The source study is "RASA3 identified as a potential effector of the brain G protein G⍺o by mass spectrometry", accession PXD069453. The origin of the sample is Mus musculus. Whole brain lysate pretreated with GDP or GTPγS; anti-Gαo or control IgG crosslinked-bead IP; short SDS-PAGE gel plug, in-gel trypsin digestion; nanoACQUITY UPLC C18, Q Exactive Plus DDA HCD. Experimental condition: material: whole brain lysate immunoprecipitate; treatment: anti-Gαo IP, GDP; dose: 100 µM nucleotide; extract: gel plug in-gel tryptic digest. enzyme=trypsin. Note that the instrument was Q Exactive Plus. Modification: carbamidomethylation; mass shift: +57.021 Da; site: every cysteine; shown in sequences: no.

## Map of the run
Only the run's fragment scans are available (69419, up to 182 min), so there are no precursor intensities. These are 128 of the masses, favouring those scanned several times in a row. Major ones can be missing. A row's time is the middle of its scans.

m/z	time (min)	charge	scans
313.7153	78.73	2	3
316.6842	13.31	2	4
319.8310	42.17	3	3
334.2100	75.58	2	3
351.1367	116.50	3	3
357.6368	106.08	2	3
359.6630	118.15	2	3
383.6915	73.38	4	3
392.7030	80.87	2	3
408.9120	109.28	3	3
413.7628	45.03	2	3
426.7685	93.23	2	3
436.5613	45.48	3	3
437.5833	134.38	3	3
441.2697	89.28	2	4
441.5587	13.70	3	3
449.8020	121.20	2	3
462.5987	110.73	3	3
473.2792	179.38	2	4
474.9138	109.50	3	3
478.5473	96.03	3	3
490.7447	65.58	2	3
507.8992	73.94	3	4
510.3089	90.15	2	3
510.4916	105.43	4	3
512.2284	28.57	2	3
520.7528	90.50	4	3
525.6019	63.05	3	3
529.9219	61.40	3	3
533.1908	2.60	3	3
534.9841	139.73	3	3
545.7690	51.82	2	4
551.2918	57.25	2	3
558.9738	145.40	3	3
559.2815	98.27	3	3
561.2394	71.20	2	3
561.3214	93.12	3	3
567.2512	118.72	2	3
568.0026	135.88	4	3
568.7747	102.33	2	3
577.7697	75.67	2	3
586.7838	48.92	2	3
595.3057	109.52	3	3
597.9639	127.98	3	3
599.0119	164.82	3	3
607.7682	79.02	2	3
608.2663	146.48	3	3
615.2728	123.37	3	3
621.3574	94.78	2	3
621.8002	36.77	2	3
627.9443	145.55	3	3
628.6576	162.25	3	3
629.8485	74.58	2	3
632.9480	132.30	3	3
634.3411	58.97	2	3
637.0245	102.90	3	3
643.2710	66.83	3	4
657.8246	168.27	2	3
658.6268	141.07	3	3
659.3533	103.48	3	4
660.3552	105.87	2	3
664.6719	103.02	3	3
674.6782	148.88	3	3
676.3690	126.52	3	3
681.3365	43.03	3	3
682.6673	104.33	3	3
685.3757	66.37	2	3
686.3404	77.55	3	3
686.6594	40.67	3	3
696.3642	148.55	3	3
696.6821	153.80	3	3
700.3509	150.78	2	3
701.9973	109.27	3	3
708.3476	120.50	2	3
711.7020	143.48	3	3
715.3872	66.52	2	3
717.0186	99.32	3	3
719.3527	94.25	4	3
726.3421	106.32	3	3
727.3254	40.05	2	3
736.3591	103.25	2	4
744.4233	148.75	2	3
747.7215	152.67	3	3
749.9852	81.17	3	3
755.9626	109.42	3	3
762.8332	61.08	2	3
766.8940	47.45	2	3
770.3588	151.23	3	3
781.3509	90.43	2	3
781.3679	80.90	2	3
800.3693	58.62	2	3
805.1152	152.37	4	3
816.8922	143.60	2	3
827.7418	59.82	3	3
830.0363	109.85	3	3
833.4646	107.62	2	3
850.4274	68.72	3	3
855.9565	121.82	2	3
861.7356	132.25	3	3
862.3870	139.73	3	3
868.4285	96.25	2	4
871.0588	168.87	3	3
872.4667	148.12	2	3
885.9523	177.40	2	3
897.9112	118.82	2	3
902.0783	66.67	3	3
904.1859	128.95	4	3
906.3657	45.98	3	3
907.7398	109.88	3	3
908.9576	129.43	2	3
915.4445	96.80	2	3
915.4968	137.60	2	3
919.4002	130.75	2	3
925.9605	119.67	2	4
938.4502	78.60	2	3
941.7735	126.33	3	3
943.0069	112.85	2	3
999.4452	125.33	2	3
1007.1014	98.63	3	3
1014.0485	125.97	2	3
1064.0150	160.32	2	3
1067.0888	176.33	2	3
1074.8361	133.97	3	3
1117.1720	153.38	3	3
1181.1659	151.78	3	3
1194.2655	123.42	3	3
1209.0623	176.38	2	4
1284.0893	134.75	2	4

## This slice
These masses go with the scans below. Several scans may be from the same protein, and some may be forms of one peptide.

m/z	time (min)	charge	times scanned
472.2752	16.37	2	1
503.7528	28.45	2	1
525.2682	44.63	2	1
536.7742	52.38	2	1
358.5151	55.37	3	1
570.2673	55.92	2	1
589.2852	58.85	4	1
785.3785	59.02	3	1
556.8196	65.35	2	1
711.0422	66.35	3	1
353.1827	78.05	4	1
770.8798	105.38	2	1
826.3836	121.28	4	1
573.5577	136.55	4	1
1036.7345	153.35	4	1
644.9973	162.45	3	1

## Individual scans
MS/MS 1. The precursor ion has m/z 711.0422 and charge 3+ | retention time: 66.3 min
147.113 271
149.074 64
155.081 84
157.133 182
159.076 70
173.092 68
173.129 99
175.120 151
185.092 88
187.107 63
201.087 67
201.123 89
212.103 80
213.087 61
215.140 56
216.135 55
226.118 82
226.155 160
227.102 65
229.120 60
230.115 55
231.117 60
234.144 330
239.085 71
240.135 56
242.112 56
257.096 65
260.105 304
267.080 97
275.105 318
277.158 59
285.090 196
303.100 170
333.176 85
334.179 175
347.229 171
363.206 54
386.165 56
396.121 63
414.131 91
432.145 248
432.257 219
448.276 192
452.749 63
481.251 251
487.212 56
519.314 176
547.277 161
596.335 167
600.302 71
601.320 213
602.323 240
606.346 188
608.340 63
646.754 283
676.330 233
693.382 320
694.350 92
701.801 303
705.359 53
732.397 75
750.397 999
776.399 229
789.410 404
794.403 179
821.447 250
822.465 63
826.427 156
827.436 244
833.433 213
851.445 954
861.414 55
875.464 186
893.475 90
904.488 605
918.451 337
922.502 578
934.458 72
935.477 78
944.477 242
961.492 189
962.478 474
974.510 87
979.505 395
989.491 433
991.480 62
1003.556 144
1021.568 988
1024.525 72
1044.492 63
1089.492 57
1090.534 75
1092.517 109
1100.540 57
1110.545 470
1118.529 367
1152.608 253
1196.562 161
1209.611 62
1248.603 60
Peptide candidates:
1. KPPPATGTATVMQTGSSATLSK - 99%
Protein: Neuron navigator 1 (Nav1, Q8CH77)
Annotated peaks: 147.113 = y1, 155.081 = int AT-H2O, 159.076 = int TG, 173.092 = int AT, 173.129 = int TV-CO, 201.123 = int TV, 212.103 = int QT-H2O, 215.140 = int TL, 216.135 = y2-H2O, 226.155 = b2, 230.115 = int QT, 231.117 = int VM, 234.144 = y2, 260.105 = int MQ, 347.229 = y3, 448.276 = y4, 452.749 = b10-H2O++, 481.251 = y10-H2O++, 519.314 = y5, 606.346 = y6, 693.382 = y7, 705.359 = prec-NH3+++, 732.397 = b8-H2O, 750.397 = y8, 821.447 = b9, 833.433 = y9-H2O, 851.445 = y9, 904.488 = b10-H2O, 922.502 = b10, 944.477 = y20-H2O++, 961.492 = y10-H2O, 962.478 = y10-NH3, 979.505 = y10, 1003.556 = b11-H2O, 1021.568 = b11, 1110.545 = y11, 1152.608 = b12, 1209.611 = y12

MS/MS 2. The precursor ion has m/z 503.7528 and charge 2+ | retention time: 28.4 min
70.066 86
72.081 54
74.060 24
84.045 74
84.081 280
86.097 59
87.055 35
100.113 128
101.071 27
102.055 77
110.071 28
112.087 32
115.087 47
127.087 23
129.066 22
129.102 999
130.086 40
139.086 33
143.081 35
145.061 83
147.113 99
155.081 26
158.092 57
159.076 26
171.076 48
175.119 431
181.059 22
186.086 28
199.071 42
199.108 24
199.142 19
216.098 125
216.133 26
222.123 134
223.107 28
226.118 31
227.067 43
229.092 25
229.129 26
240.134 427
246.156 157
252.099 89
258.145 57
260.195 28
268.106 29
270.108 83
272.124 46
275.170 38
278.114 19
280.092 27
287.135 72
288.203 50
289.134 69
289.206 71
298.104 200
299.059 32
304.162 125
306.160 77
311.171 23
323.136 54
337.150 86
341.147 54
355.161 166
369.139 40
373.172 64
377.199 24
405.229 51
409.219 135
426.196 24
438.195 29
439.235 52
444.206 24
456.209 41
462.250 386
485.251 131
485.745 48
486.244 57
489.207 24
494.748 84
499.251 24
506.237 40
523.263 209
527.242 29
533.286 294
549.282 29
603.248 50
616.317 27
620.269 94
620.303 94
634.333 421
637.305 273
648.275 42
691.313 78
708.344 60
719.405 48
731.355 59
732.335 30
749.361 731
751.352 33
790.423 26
Peptide candidates:
1. EKDTAGVMR - 99%
Protein: Protein phosphatase 1 regulatory subunit 12A (Ppp1r12a, Q9DBR7)
Annotated peaks: 72.081 = immonium V, 74.060 = immonium T, 84.045 = immonium E-H2O, 84.081 = immonium K-NH3, 102.055 = a1, 112.087 = immonium R-NH3, 158.092 = y1-NH3, 175.119 = y1, 240.134 = b2-H2O, 258.145 = b2, 289.134 = y2-NH3, 306.160 = y2, 355.161 = b3-H2O, 373.172 = b3, 405.229 = y3, 439.235 = y8++, 456.209 = b4-H2O, 462.250 = y4, 494.748 = prec-H2O++, 527.242 = b5-H2O, 533.286 = y5, 634.333 = y6, 731.355 = y7-H2O, 732.335 = y7-NH3, 749.361 = y7

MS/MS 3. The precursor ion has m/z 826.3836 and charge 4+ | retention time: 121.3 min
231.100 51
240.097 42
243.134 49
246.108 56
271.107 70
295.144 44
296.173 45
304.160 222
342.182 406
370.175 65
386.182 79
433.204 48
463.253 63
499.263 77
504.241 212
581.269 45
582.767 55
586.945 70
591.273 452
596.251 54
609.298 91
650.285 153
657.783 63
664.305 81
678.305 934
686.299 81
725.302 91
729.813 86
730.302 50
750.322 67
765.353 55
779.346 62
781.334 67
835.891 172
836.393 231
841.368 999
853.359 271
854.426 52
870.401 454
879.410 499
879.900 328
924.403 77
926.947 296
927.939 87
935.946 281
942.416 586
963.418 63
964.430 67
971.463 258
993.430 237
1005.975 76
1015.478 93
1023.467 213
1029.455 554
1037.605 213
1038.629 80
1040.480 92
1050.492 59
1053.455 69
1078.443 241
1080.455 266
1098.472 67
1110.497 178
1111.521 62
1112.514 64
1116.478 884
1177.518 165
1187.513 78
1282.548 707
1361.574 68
Peptide candidates:
1. SGSFRDPTDDVHGSVLSLASSASSTYSSAEER - 99%
Protein: Neuron navigator 1 (Nav1, Q8CH77)
Annotated peaks: 246.108 = int ASS, 304.160 = y2, 433.204 = y3, 504.241 = y4, 591.273 = y5, 650.285 = b6, 657.783 = b12++, 678.305 = y6, 686.299 = b13++, 729.813 = b14++, 779.346 = b15++, 835.891 = b16++, 836.393 = b16++ isotope, 841.368 = y7, 870.401 = b17-H2O++, 879.410 = b17++, 924.403 = y8-H2O, 926.947 = b18-H2O++, 935.946 = b18++, 942.416 = y8, 963.418 = b9, 964.430 = b9 isotope, 971.463 = b19++, 1005.975 = b20-H2O++, 1029.455 = y9, 1078.443 = b10, 1098.472 = y10-H2O, 1116.478 = y10, 1177.518 = b11, 1187.513 = y11, 1361.574 = y13

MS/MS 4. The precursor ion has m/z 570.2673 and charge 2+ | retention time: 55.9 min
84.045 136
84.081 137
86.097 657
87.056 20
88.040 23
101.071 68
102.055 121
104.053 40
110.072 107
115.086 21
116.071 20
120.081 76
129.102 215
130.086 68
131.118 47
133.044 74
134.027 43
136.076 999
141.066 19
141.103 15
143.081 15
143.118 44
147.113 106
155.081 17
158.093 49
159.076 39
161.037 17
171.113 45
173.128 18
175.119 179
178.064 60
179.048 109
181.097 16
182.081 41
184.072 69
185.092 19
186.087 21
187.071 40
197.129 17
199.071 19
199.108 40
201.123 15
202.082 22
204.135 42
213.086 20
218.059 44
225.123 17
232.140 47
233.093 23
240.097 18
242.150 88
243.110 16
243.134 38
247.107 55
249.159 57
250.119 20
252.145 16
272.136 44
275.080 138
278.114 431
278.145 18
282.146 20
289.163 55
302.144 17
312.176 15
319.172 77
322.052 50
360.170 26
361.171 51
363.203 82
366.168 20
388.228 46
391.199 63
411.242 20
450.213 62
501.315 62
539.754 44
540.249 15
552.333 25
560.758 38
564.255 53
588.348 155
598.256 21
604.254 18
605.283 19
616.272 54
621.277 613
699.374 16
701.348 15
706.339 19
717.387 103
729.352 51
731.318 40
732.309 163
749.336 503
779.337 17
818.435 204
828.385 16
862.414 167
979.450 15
Peptide candidates:
1. GGYLQGNMSGR - 99%
Protein: Cystine/glutamate transporter (Slc7a11, Q9WTR6)
Annotated peaks: 84.045 = immonium Q-NH3, 86.097 = immonium L/I, 87.056 = a2, 101.071 = immonium Q, 104.053 = immonium M, 136.076 = immonium Y, 158.093 = y1-NH3, 175.119 = y1, 186.087 = int QG, 232.140 = y2, 242.150 = int LQ, 250.119 = a3, 278.114 = b3, 302.144 = y3-NH3, 319.172 = y3, 363.203 = a4, 366.168 = y7-H2O++, 391.199 = b4, 450.213 = y4, 564.255 = y5, 604.254 = y6-NH3, 621.277 = y6, 732.309 = y7-NH3, 749.336 = y7, 862.414 = y8

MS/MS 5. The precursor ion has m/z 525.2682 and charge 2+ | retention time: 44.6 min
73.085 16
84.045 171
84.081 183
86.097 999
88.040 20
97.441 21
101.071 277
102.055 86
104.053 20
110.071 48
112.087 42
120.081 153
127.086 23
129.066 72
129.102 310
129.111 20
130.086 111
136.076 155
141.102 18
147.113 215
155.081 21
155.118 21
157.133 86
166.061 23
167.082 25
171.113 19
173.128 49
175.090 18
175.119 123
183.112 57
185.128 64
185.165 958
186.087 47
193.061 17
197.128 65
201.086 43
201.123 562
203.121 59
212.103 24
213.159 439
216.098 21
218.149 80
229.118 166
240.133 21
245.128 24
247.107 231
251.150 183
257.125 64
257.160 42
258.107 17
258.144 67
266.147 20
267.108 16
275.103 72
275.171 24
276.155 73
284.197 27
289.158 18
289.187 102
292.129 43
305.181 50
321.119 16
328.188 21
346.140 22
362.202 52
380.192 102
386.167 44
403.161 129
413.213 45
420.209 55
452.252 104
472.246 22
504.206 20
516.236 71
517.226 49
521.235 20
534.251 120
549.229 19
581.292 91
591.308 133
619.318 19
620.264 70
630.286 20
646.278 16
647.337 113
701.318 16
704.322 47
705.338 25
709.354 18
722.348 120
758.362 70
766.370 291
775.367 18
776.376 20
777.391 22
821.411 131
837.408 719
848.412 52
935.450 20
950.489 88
Peptide candidates:
1. DIVMTQSQK - 99%
Protein: Immunoglobulin kappa variable 6-13 (Igkv6-13, A0A0G2JGY3)
Annotated peaks: 84.045 = immonium Q-NH3, 84.081 = immonium K-NH3, 86.097 = immonium L/I, 88.040 = a1, 101.071 = immonium Q, 104.053 = immonium M, 129.102 = y1-H2O, 130.086 = y1-NH3, 147.113 = y1, 201.123 = a2, 229.118 = b2, 257.160 = y2-H2O, 258.144 = y2-NH3, 275.171 = y2, 328.188 = b3, 362.202 = y3, 472.246 = y4-H2O, 591.308 = y5, 722.348 = y6, 775.367 = b7, 821.411 = y7

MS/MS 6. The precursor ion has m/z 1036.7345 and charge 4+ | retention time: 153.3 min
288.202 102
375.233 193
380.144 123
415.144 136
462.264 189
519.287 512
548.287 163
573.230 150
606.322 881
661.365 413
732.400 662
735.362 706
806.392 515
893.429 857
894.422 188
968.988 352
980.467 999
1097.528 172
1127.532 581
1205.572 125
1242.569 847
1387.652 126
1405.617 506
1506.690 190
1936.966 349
Peptide candidates:
1. AEPLHLAPGADDLSHLALDPCLSDETYDFSSAESGSSLR - 90%
Protein: DDHD domain containing 1 (Ddhd1, F8WIJ5)
Annotated peaks: 288.202 = y2, 375.233 = y3, 380.144 = int TYD, 462.264 = y4, 519.287 = y5, 548.287 = b5, 573.230 = int PCLSD, 606.322 = y6, 661.365 = b6, 732.400 = b7, 735.362 = y7, 806.392 = y8, 893.429 = y9, 968.988 = b19++, 980.467 = y10, 1097.528 = b21++, 1127.532 = y11, 1242.569 = y12, 1405.617 = y13, 1936.966 = b19

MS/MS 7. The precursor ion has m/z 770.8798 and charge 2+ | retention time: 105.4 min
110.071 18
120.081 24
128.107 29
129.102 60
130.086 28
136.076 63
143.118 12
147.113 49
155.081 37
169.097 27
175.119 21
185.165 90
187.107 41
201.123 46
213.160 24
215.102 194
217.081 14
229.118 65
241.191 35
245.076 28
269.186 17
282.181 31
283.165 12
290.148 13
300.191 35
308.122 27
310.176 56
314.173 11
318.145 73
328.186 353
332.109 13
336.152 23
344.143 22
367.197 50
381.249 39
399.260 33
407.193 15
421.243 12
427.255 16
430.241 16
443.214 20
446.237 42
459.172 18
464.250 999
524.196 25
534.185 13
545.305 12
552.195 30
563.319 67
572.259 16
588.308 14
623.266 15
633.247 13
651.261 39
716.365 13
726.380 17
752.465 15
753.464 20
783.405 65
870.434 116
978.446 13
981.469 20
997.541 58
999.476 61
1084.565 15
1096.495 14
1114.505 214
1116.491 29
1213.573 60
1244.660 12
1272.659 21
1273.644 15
Peptide candidates:
1. VDLVDESGYVPGYK - 99%
Protein: Tubulin polymerization-promoting protein (Tppp, Q7TQD2)
Annotated peaks: 129.102 = y1-H2O, 130.086 = y1-NH3, 136.076 = immonium Y, 147.113 = y1, 155.081 = int PG, 185.165 = int LV-CO, 187.107 = a2, 201.123 = int DL-CO, 213.160 = int LV, 215.102 = b2, 217.081 = int ES, 229.118 = int DL, 245.076 = int DE, 300.191 = a3, 308.122 = int SGY, 310.176 = y2, 318.145 = int PGY, 328.186 = b3, 332.109 = int DES, 344.143 = int VDE, 367.197 = y3, 399.260 = a4, 407.193 = int SGYV, 427.255 = b4, 443.214 = int DLVD, 446.237 = y4-H2O, 464.250 = y4, 563.319 = y5, 726.380 = y6, 783.405 = y7, 870.434 = y8, 978.446 = b9, 981.469 = y9-H2O, 999.476 = y9, 1096.495 = y10-H2O, 1114.505 = y10, 1213.573 = y11

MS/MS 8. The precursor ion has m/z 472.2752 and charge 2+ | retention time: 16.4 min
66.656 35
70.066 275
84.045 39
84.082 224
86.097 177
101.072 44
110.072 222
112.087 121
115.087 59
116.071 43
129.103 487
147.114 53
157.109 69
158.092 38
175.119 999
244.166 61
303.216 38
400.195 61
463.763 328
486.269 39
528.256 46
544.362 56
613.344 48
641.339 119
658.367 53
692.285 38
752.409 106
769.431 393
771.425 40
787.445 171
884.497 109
Peptide candidates:
1. RNEQLKR - 99%
Protein: Protein phosphatase 1 regulatory subunit 12A (Ppp1r12a, Q9DBR7)
Annotated peaks: 84.045 = immonium E-H2O, 84.082 = immonium K-NH3, 86.097 = immonium L/I, 101.072 = immonium Q, 112.087 = immonium R-NH3, 157.109 = y1-H2O, 158.092 = y1-NH3, 175.119 = y1, 303.216 = y2, 400.195 = b3, 463.763 = prec-NH3++, 528.256 = b4, 544.362 = y4, 613.344 = a5, 641.339 = b5, 752.409 = b6-NH3, 769.431 = b6, 787.445 = y6

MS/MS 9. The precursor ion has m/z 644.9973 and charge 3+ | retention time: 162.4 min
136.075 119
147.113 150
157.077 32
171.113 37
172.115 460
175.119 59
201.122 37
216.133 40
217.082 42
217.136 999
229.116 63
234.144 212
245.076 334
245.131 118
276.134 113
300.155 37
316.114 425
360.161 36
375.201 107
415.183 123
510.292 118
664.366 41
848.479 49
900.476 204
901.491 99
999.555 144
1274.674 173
Peptide candidates:
1. MLDEAVFQVFKDYISK - 99%
Protein: Neuron navigator 1 (Nav1, Q8CH77)
Annotated peaks: 136.075 = immonium Y, 147.113 = y1, 171.113 = int AV, 201.122 = int IS, 216.133 = y2-H2O, 217.082 = int DE-CO, 217.136 = a2, 229.116 = int LD, 234.144 = y2, 245.076 = int DE, 245.131 = b2, 276.134 = int FQ, 300.155 = int EAV, 316.114 = int DEA, 360.161 = b3, 375.201 = int VFQ, 415.183 = int DEAV, 510.292 = y4, 900.476 = y7, 999.555 = y8, 1274.674 = y10

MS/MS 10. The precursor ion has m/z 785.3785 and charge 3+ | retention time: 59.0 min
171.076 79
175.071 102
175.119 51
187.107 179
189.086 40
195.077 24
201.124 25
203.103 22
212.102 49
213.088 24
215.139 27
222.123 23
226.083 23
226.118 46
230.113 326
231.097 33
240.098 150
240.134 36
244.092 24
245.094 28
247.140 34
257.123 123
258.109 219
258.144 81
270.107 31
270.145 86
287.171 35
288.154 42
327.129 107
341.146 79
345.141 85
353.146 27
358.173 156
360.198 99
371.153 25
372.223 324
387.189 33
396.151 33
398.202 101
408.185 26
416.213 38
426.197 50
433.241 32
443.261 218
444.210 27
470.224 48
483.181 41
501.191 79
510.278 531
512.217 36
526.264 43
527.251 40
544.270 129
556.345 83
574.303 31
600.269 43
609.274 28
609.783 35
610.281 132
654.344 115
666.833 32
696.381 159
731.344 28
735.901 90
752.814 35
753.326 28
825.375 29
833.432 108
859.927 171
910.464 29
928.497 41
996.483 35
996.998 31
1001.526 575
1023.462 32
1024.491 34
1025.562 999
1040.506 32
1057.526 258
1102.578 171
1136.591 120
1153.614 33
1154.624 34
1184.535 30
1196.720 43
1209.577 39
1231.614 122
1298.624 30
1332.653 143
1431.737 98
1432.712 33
Peptide candidates:
1. SSTSSSVGTEVTETPAHSVPHTR - 99%
Protein: Neuron navigator 1 (Nav1, Q8CH77)
Annotated peaks: 175.071 = b2, 175.119 = y1, 240.134 = int VGT-H2O, 258.109 = b3-H2O, 258.144 = int VGT, 270.145 = int TPA, 345.141 = b4-H2O, 387.189 = int VGTE, 510.278 = y4, 666.833 = y12++, 696.381 = y6, 833.432 = y7, 859.927 = y16++, 996.483 = y19++, 1001.526 = y9, 1102.578 = y10, 1231.614 = y11, 1332.653 = y12, 1431.737 = y13

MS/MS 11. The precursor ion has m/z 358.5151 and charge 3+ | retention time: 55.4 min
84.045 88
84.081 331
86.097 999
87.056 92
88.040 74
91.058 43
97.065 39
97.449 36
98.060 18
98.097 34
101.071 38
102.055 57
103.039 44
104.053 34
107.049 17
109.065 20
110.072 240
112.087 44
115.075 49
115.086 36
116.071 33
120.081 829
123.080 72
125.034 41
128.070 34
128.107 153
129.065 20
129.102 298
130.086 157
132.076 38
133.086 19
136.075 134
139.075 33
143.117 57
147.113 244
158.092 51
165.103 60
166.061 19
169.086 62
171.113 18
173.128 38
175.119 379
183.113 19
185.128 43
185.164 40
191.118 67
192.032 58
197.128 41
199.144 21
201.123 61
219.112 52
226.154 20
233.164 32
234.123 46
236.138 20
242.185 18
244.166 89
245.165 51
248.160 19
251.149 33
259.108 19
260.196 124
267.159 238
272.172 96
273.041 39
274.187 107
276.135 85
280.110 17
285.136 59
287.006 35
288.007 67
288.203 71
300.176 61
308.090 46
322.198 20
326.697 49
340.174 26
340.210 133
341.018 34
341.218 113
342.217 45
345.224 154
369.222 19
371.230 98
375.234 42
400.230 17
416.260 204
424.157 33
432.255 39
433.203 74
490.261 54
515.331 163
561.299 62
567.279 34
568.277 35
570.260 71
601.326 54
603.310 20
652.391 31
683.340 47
Peptide candidates:
1. NCFHVAAVR - 99%
Protein: N-terminal EF-hand calcium-binding protein 2 (Necab2, Q91ZP9)
Annotated peaks: 87.056 = a1, 110.072 = immonium H, 112.087 = immonium R-NH3, 120.081 = immonium F, 158.092 = y1-NH3, 175.119 = y1, 267.159 = y7+++, 274.187 = y2, 280.110 = b4++, 326.697 = y6++, 341.218 = int VAAV, 345.224 = y3, 400.230 = y7++, 416.260 = y4, 515.331 = y5, 652.391 = y6

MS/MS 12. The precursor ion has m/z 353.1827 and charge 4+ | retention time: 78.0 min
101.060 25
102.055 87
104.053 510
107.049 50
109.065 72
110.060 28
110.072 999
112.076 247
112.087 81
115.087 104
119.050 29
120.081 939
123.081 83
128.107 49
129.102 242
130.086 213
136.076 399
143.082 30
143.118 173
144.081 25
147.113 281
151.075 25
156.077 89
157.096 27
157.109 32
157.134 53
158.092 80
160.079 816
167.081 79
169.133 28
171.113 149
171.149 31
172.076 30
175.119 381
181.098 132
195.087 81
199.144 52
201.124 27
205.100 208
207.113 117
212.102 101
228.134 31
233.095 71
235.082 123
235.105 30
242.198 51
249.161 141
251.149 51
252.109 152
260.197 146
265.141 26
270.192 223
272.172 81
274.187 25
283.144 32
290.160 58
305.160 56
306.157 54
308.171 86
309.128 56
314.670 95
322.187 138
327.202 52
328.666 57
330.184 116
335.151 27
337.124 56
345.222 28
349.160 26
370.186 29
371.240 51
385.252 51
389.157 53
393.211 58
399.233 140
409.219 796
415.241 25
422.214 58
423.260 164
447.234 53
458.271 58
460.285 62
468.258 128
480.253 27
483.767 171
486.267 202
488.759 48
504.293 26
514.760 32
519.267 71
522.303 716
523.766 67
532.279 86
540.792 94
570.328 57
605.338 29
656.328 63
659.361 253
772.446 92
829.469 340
Peptide candidates:
1. MTPNHGLHLSFR - 99%
Protein: Neuron navigator 1 (Nav1, Q8CH77)
Annotated peaks: 104.053 = immonium M, 110.072 = immonium H, 112.087 = immonium R-NH3, 120.081 = immonium F, 143.118 = int GL-CO, 157.109 = y1-H2O, 158.092 = y1-NH3, 171.113 = int GL, 175.119 = y1, 195.087 = int HG, 201.124 = int LS, 205.100 = a2, 207.113 = int SF-CO, 212.102 = int PN, 233.095 = b2, 235.105 = int SF, 251.149 = int LH, 252.109 = int NH, 305.160 = y2-NH3, 308.171 = int HGL, 309.128 = int NHG, 322.187 = y2, 330.184 = y5++, 349.160 = int PNH, 393.211 = y10+++, 409.219 = y3, 415.241 = y7++, 422.214 = int NHGL, 483.767 = y8++, 504.293 = y4-H2O, 519.267 = int PNHGL, 522.303 = y4, 532.279 = y9-NH3++, 540.792 = y9++, 656.328 = int PNHGLH, 659.361 = y5, 772.446 = y6, 829.469 = y7

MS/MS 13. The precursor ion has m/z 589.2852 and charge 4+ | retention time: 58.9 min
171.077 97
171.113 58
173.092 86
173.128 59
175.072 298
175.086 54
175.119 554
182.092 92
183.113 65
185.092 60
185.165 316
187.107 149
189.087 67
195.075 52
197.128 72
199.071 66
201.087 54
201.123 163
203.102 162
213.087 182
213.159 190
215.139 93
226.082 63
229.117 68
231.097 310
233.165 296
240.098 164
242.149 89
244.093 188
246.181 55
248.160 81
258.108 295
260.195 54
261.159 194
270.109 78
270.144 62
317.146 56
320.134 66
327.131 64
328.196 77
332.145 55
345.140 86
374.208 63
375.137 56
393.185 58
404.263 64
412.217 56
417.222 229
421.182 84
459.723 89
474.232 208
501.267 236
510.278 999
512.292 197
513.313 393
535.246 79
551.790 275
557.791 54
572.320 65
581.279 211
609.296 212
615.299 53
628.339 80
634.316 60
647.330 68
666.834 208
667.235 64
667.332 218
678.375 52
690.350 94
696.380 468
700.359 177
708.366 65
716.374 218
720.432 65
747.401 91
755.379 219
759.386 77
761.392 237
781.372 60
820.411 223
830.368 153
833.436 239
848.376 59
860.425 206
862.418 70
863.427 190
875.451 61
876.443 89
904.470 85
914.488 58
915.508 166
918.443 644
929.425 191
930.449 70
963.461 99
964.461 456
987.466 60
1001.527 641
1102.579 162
The same neutral mass as scan 10, at another charge and at about the same time. The peaks in common include that scan's b2, y1, y4, y6, y7, y9, y10 and y12++.
Peptide candidates:
1. SSTSSSVGTEVTETPAHSVPHTR - 90%
Protein: Neuron navigator 1 (Nav1, Q8CH77)
Annotated peaks: 175.072 = b2, 175.119 = y1, 258.108 = b3-H2O, 270.144 = int TPA, 332.145 = int TET, 345.140 = b4-H2O, 393.185 = int PAHS, 417.222 = y7++, 501.267 = y9++, 510.278 = y4, 551.790 = y10++, 666.834 = y12++, 667.332 = y12++ isotope, 678.375 = y6-H2O, 696.380 = y6, 716.374 = y13++, 833.436 = y7, 904.470 = y8, 1001.527 = y9, 1102.579 = y10

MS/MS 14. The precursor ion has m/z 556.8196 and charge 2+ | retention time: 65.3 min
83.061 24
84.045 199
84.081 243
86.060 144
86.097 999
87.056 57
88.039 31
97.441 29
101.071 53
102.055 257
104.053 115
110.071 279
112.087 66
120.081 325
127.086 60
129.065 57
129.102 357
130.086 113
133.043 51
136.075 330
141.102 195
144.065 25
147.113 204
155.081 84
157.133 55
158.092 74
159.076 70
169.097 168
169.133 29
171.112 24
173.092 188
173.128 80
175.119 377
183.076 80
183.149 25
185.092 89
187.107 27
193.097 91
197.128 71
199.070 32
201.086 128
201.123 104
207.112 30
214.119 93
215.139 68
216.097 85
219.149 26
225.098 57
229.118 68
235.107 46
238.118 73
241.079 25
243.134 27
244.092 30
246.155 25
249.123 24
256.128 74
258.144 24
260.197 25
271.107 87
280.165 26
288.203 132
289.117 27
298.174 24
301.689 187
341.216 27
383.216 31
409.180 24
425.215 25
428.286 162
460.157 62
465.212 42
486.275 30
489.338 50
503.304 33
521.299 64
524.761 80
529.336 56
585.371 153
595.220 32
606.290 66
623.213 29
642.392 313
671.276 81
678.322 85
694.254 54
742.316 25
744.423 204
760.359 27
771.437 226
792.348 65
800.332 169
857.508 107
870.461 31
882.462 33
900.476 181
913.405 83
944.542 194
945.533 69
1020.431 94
Peptide candidates:
1. APSISQTPALK - 99%
Protein: DDHD domain containing 1 (Ddhd1, F8WIJ5)
Annotated peaks: 84.045 = immonium Q-NH3, 84.081 = immonium K-NH3, 86.097 = immonium L/I, 101.071 = immonium Q, 129.102 = y1-H2O, 130.086 = y1-NH3, 141.102 = a2, 147.113 = y1, 169.097 = b2, 238.118 = b3-H2O, 256.128 = b3, 260.197 = y2, 280.165 = int PSI-H2O, 298.174 = int PSI, 428.286 = y4, 521.299 = y10++, 529.336 = y5, 744.423 = y7, 857.508 = y8, 944.542 = y9

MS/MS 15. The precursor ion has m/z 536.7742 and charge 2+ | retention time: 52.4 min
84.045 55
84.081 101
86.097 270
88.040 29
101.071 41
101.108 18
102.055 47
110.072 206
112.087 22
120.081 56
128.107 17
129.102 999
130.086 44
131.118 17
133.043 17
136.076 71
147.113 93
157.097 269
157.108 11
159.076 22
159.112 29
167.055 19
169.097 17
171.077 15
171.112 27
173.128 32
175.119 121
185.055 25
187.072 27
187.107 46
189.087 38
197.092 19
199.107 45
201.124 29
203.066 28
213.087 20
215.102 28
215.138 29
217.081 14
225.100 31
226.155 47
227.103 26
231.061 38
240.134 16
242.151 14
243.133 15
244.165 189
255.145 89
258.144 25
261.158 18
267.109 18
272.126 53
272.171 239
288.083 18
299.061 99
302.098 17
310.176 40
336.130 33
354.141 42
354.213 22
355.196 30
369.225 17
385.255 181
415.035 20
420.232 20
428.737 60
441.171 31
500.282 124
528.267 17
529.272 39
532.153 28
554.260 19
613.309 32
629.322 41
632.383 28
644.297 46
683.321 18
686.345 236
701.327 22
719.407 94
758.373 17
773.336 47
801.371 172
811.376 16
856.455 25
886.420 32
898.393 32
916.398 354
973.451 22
Peptide candidates:
1. SEHSLFQPK - 99%
Protein: Neuron navigator 1 (Nav1, Q8CH77)
Annotated peaks: 84.045 = immonium E-H2O, 84.081 = immonium K-NH3, 86.097 = immonium L/I, 101.071 = immonium Q, 101.108 = immonium K, 102.055 = immonium E, 110.072 = immonium H, 120.081 = immonium F, 129.102 = y1-H2O, 130.086 = y1-NH3, 147.113 = y1, 189.087 = a2, 217.081 = b2, 226.155 = y2-H2O, 244.165 = y2, 336.130 = b3-H2O, 354.141 = b3, 354.213 = y3-H2O, 355.196 = y3-NH3, 420.232 = y7-NH3++, 428.737 = y7++, 441.171 = b4, 528.267 = prec-NH3++, 554.260 = b5, 632.383 = y5, 683.321 = b6-H2O, 701.327 = b6, 719.407 = y6, 811.376 = b7-H2O, 856.455 = y7

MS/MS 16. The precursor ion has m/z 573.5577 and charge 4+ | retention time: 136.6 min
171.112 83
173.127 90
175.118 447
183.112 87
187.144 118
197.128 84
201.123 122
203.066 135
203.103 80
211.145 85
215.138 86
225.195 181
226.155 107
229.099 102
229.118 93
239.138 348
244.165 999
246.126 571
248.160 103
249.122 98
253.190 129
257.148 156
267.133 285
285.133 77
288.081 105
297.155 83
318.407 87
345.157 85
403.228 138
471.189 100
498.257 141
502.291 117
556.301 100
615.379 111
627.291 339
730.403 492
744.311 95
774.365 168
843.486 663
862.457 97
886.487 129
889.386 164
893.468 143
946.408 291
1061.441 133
Peptide candidates: no confident match

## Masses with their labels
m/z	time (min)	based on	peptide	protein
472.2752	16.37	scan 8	RNEQLKR	Ppp1r12a
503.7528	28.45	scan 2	EKDTAGVMR	Ppp1r12a
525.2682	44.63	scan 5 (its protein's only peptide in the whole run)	DIVMTQSQK	Igkv6-13 (rests on one peptide)
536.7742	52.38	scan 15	SEHSLFQPK	Nav1
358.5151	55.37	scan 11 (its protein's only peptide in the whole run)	NCFHVAAVR	Necab2 (rests on one peptide)
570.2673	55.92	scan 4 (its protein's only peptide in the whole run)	GGYLQGNMSGR	Slc7a11 (rests on one peptide)
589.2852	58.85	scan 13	SSTSSSVGTEVTETPAHSVPHTR	Nav1
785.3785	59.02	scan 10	SSTSSSVGTEVTETPAHSVPHTR	Nav1
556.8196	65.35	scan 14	APSISQTPALK	Ddhd1
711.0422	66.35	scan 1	KPPPATGTATVMQTGSSATLSK	Nav1
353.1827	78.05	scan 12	MTPNHGLHLSFR	Nav1
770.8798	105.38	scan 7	VDLVDESGYVPGYK	Tppp
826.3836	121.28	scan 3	SGSFRDPTDDVHGSVLSLASSASSTYSSAEER	Nav1
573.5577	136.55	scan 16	unknown	-
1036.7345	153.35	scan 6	AEPLHLAPGADDLSHLALDPCLSDETYDFSSAESGSSLR	Ddhd1
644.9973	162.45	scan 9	MLDEAVFQVFKDYISK	Nav1

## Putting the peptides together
- Scans 1, 3, 9, 10, 12, 13 and 15: 6 peptides of Neuron navigator 1 (Nav1, Q8CH77). These scans cover residues 145-153, 612-633, 1044-1075, 1268-1290, 1455-1470 and 1662-1673 of its 1875 residues.
- Scans 2 and 8: 2 peptides of Protein phosphatase 1 regulatory subunit 12A (Ppp1r12a, Q9DBR7). These scans cover residues 10-16 and 461-469 of its 1029 residues.
- Scans 6 and 14: 2 peptides of DDHD domain containing 1 (Ddhd1, F8WIJ5). These scans cover residues 54-92 and 620-630 of its 918 residues.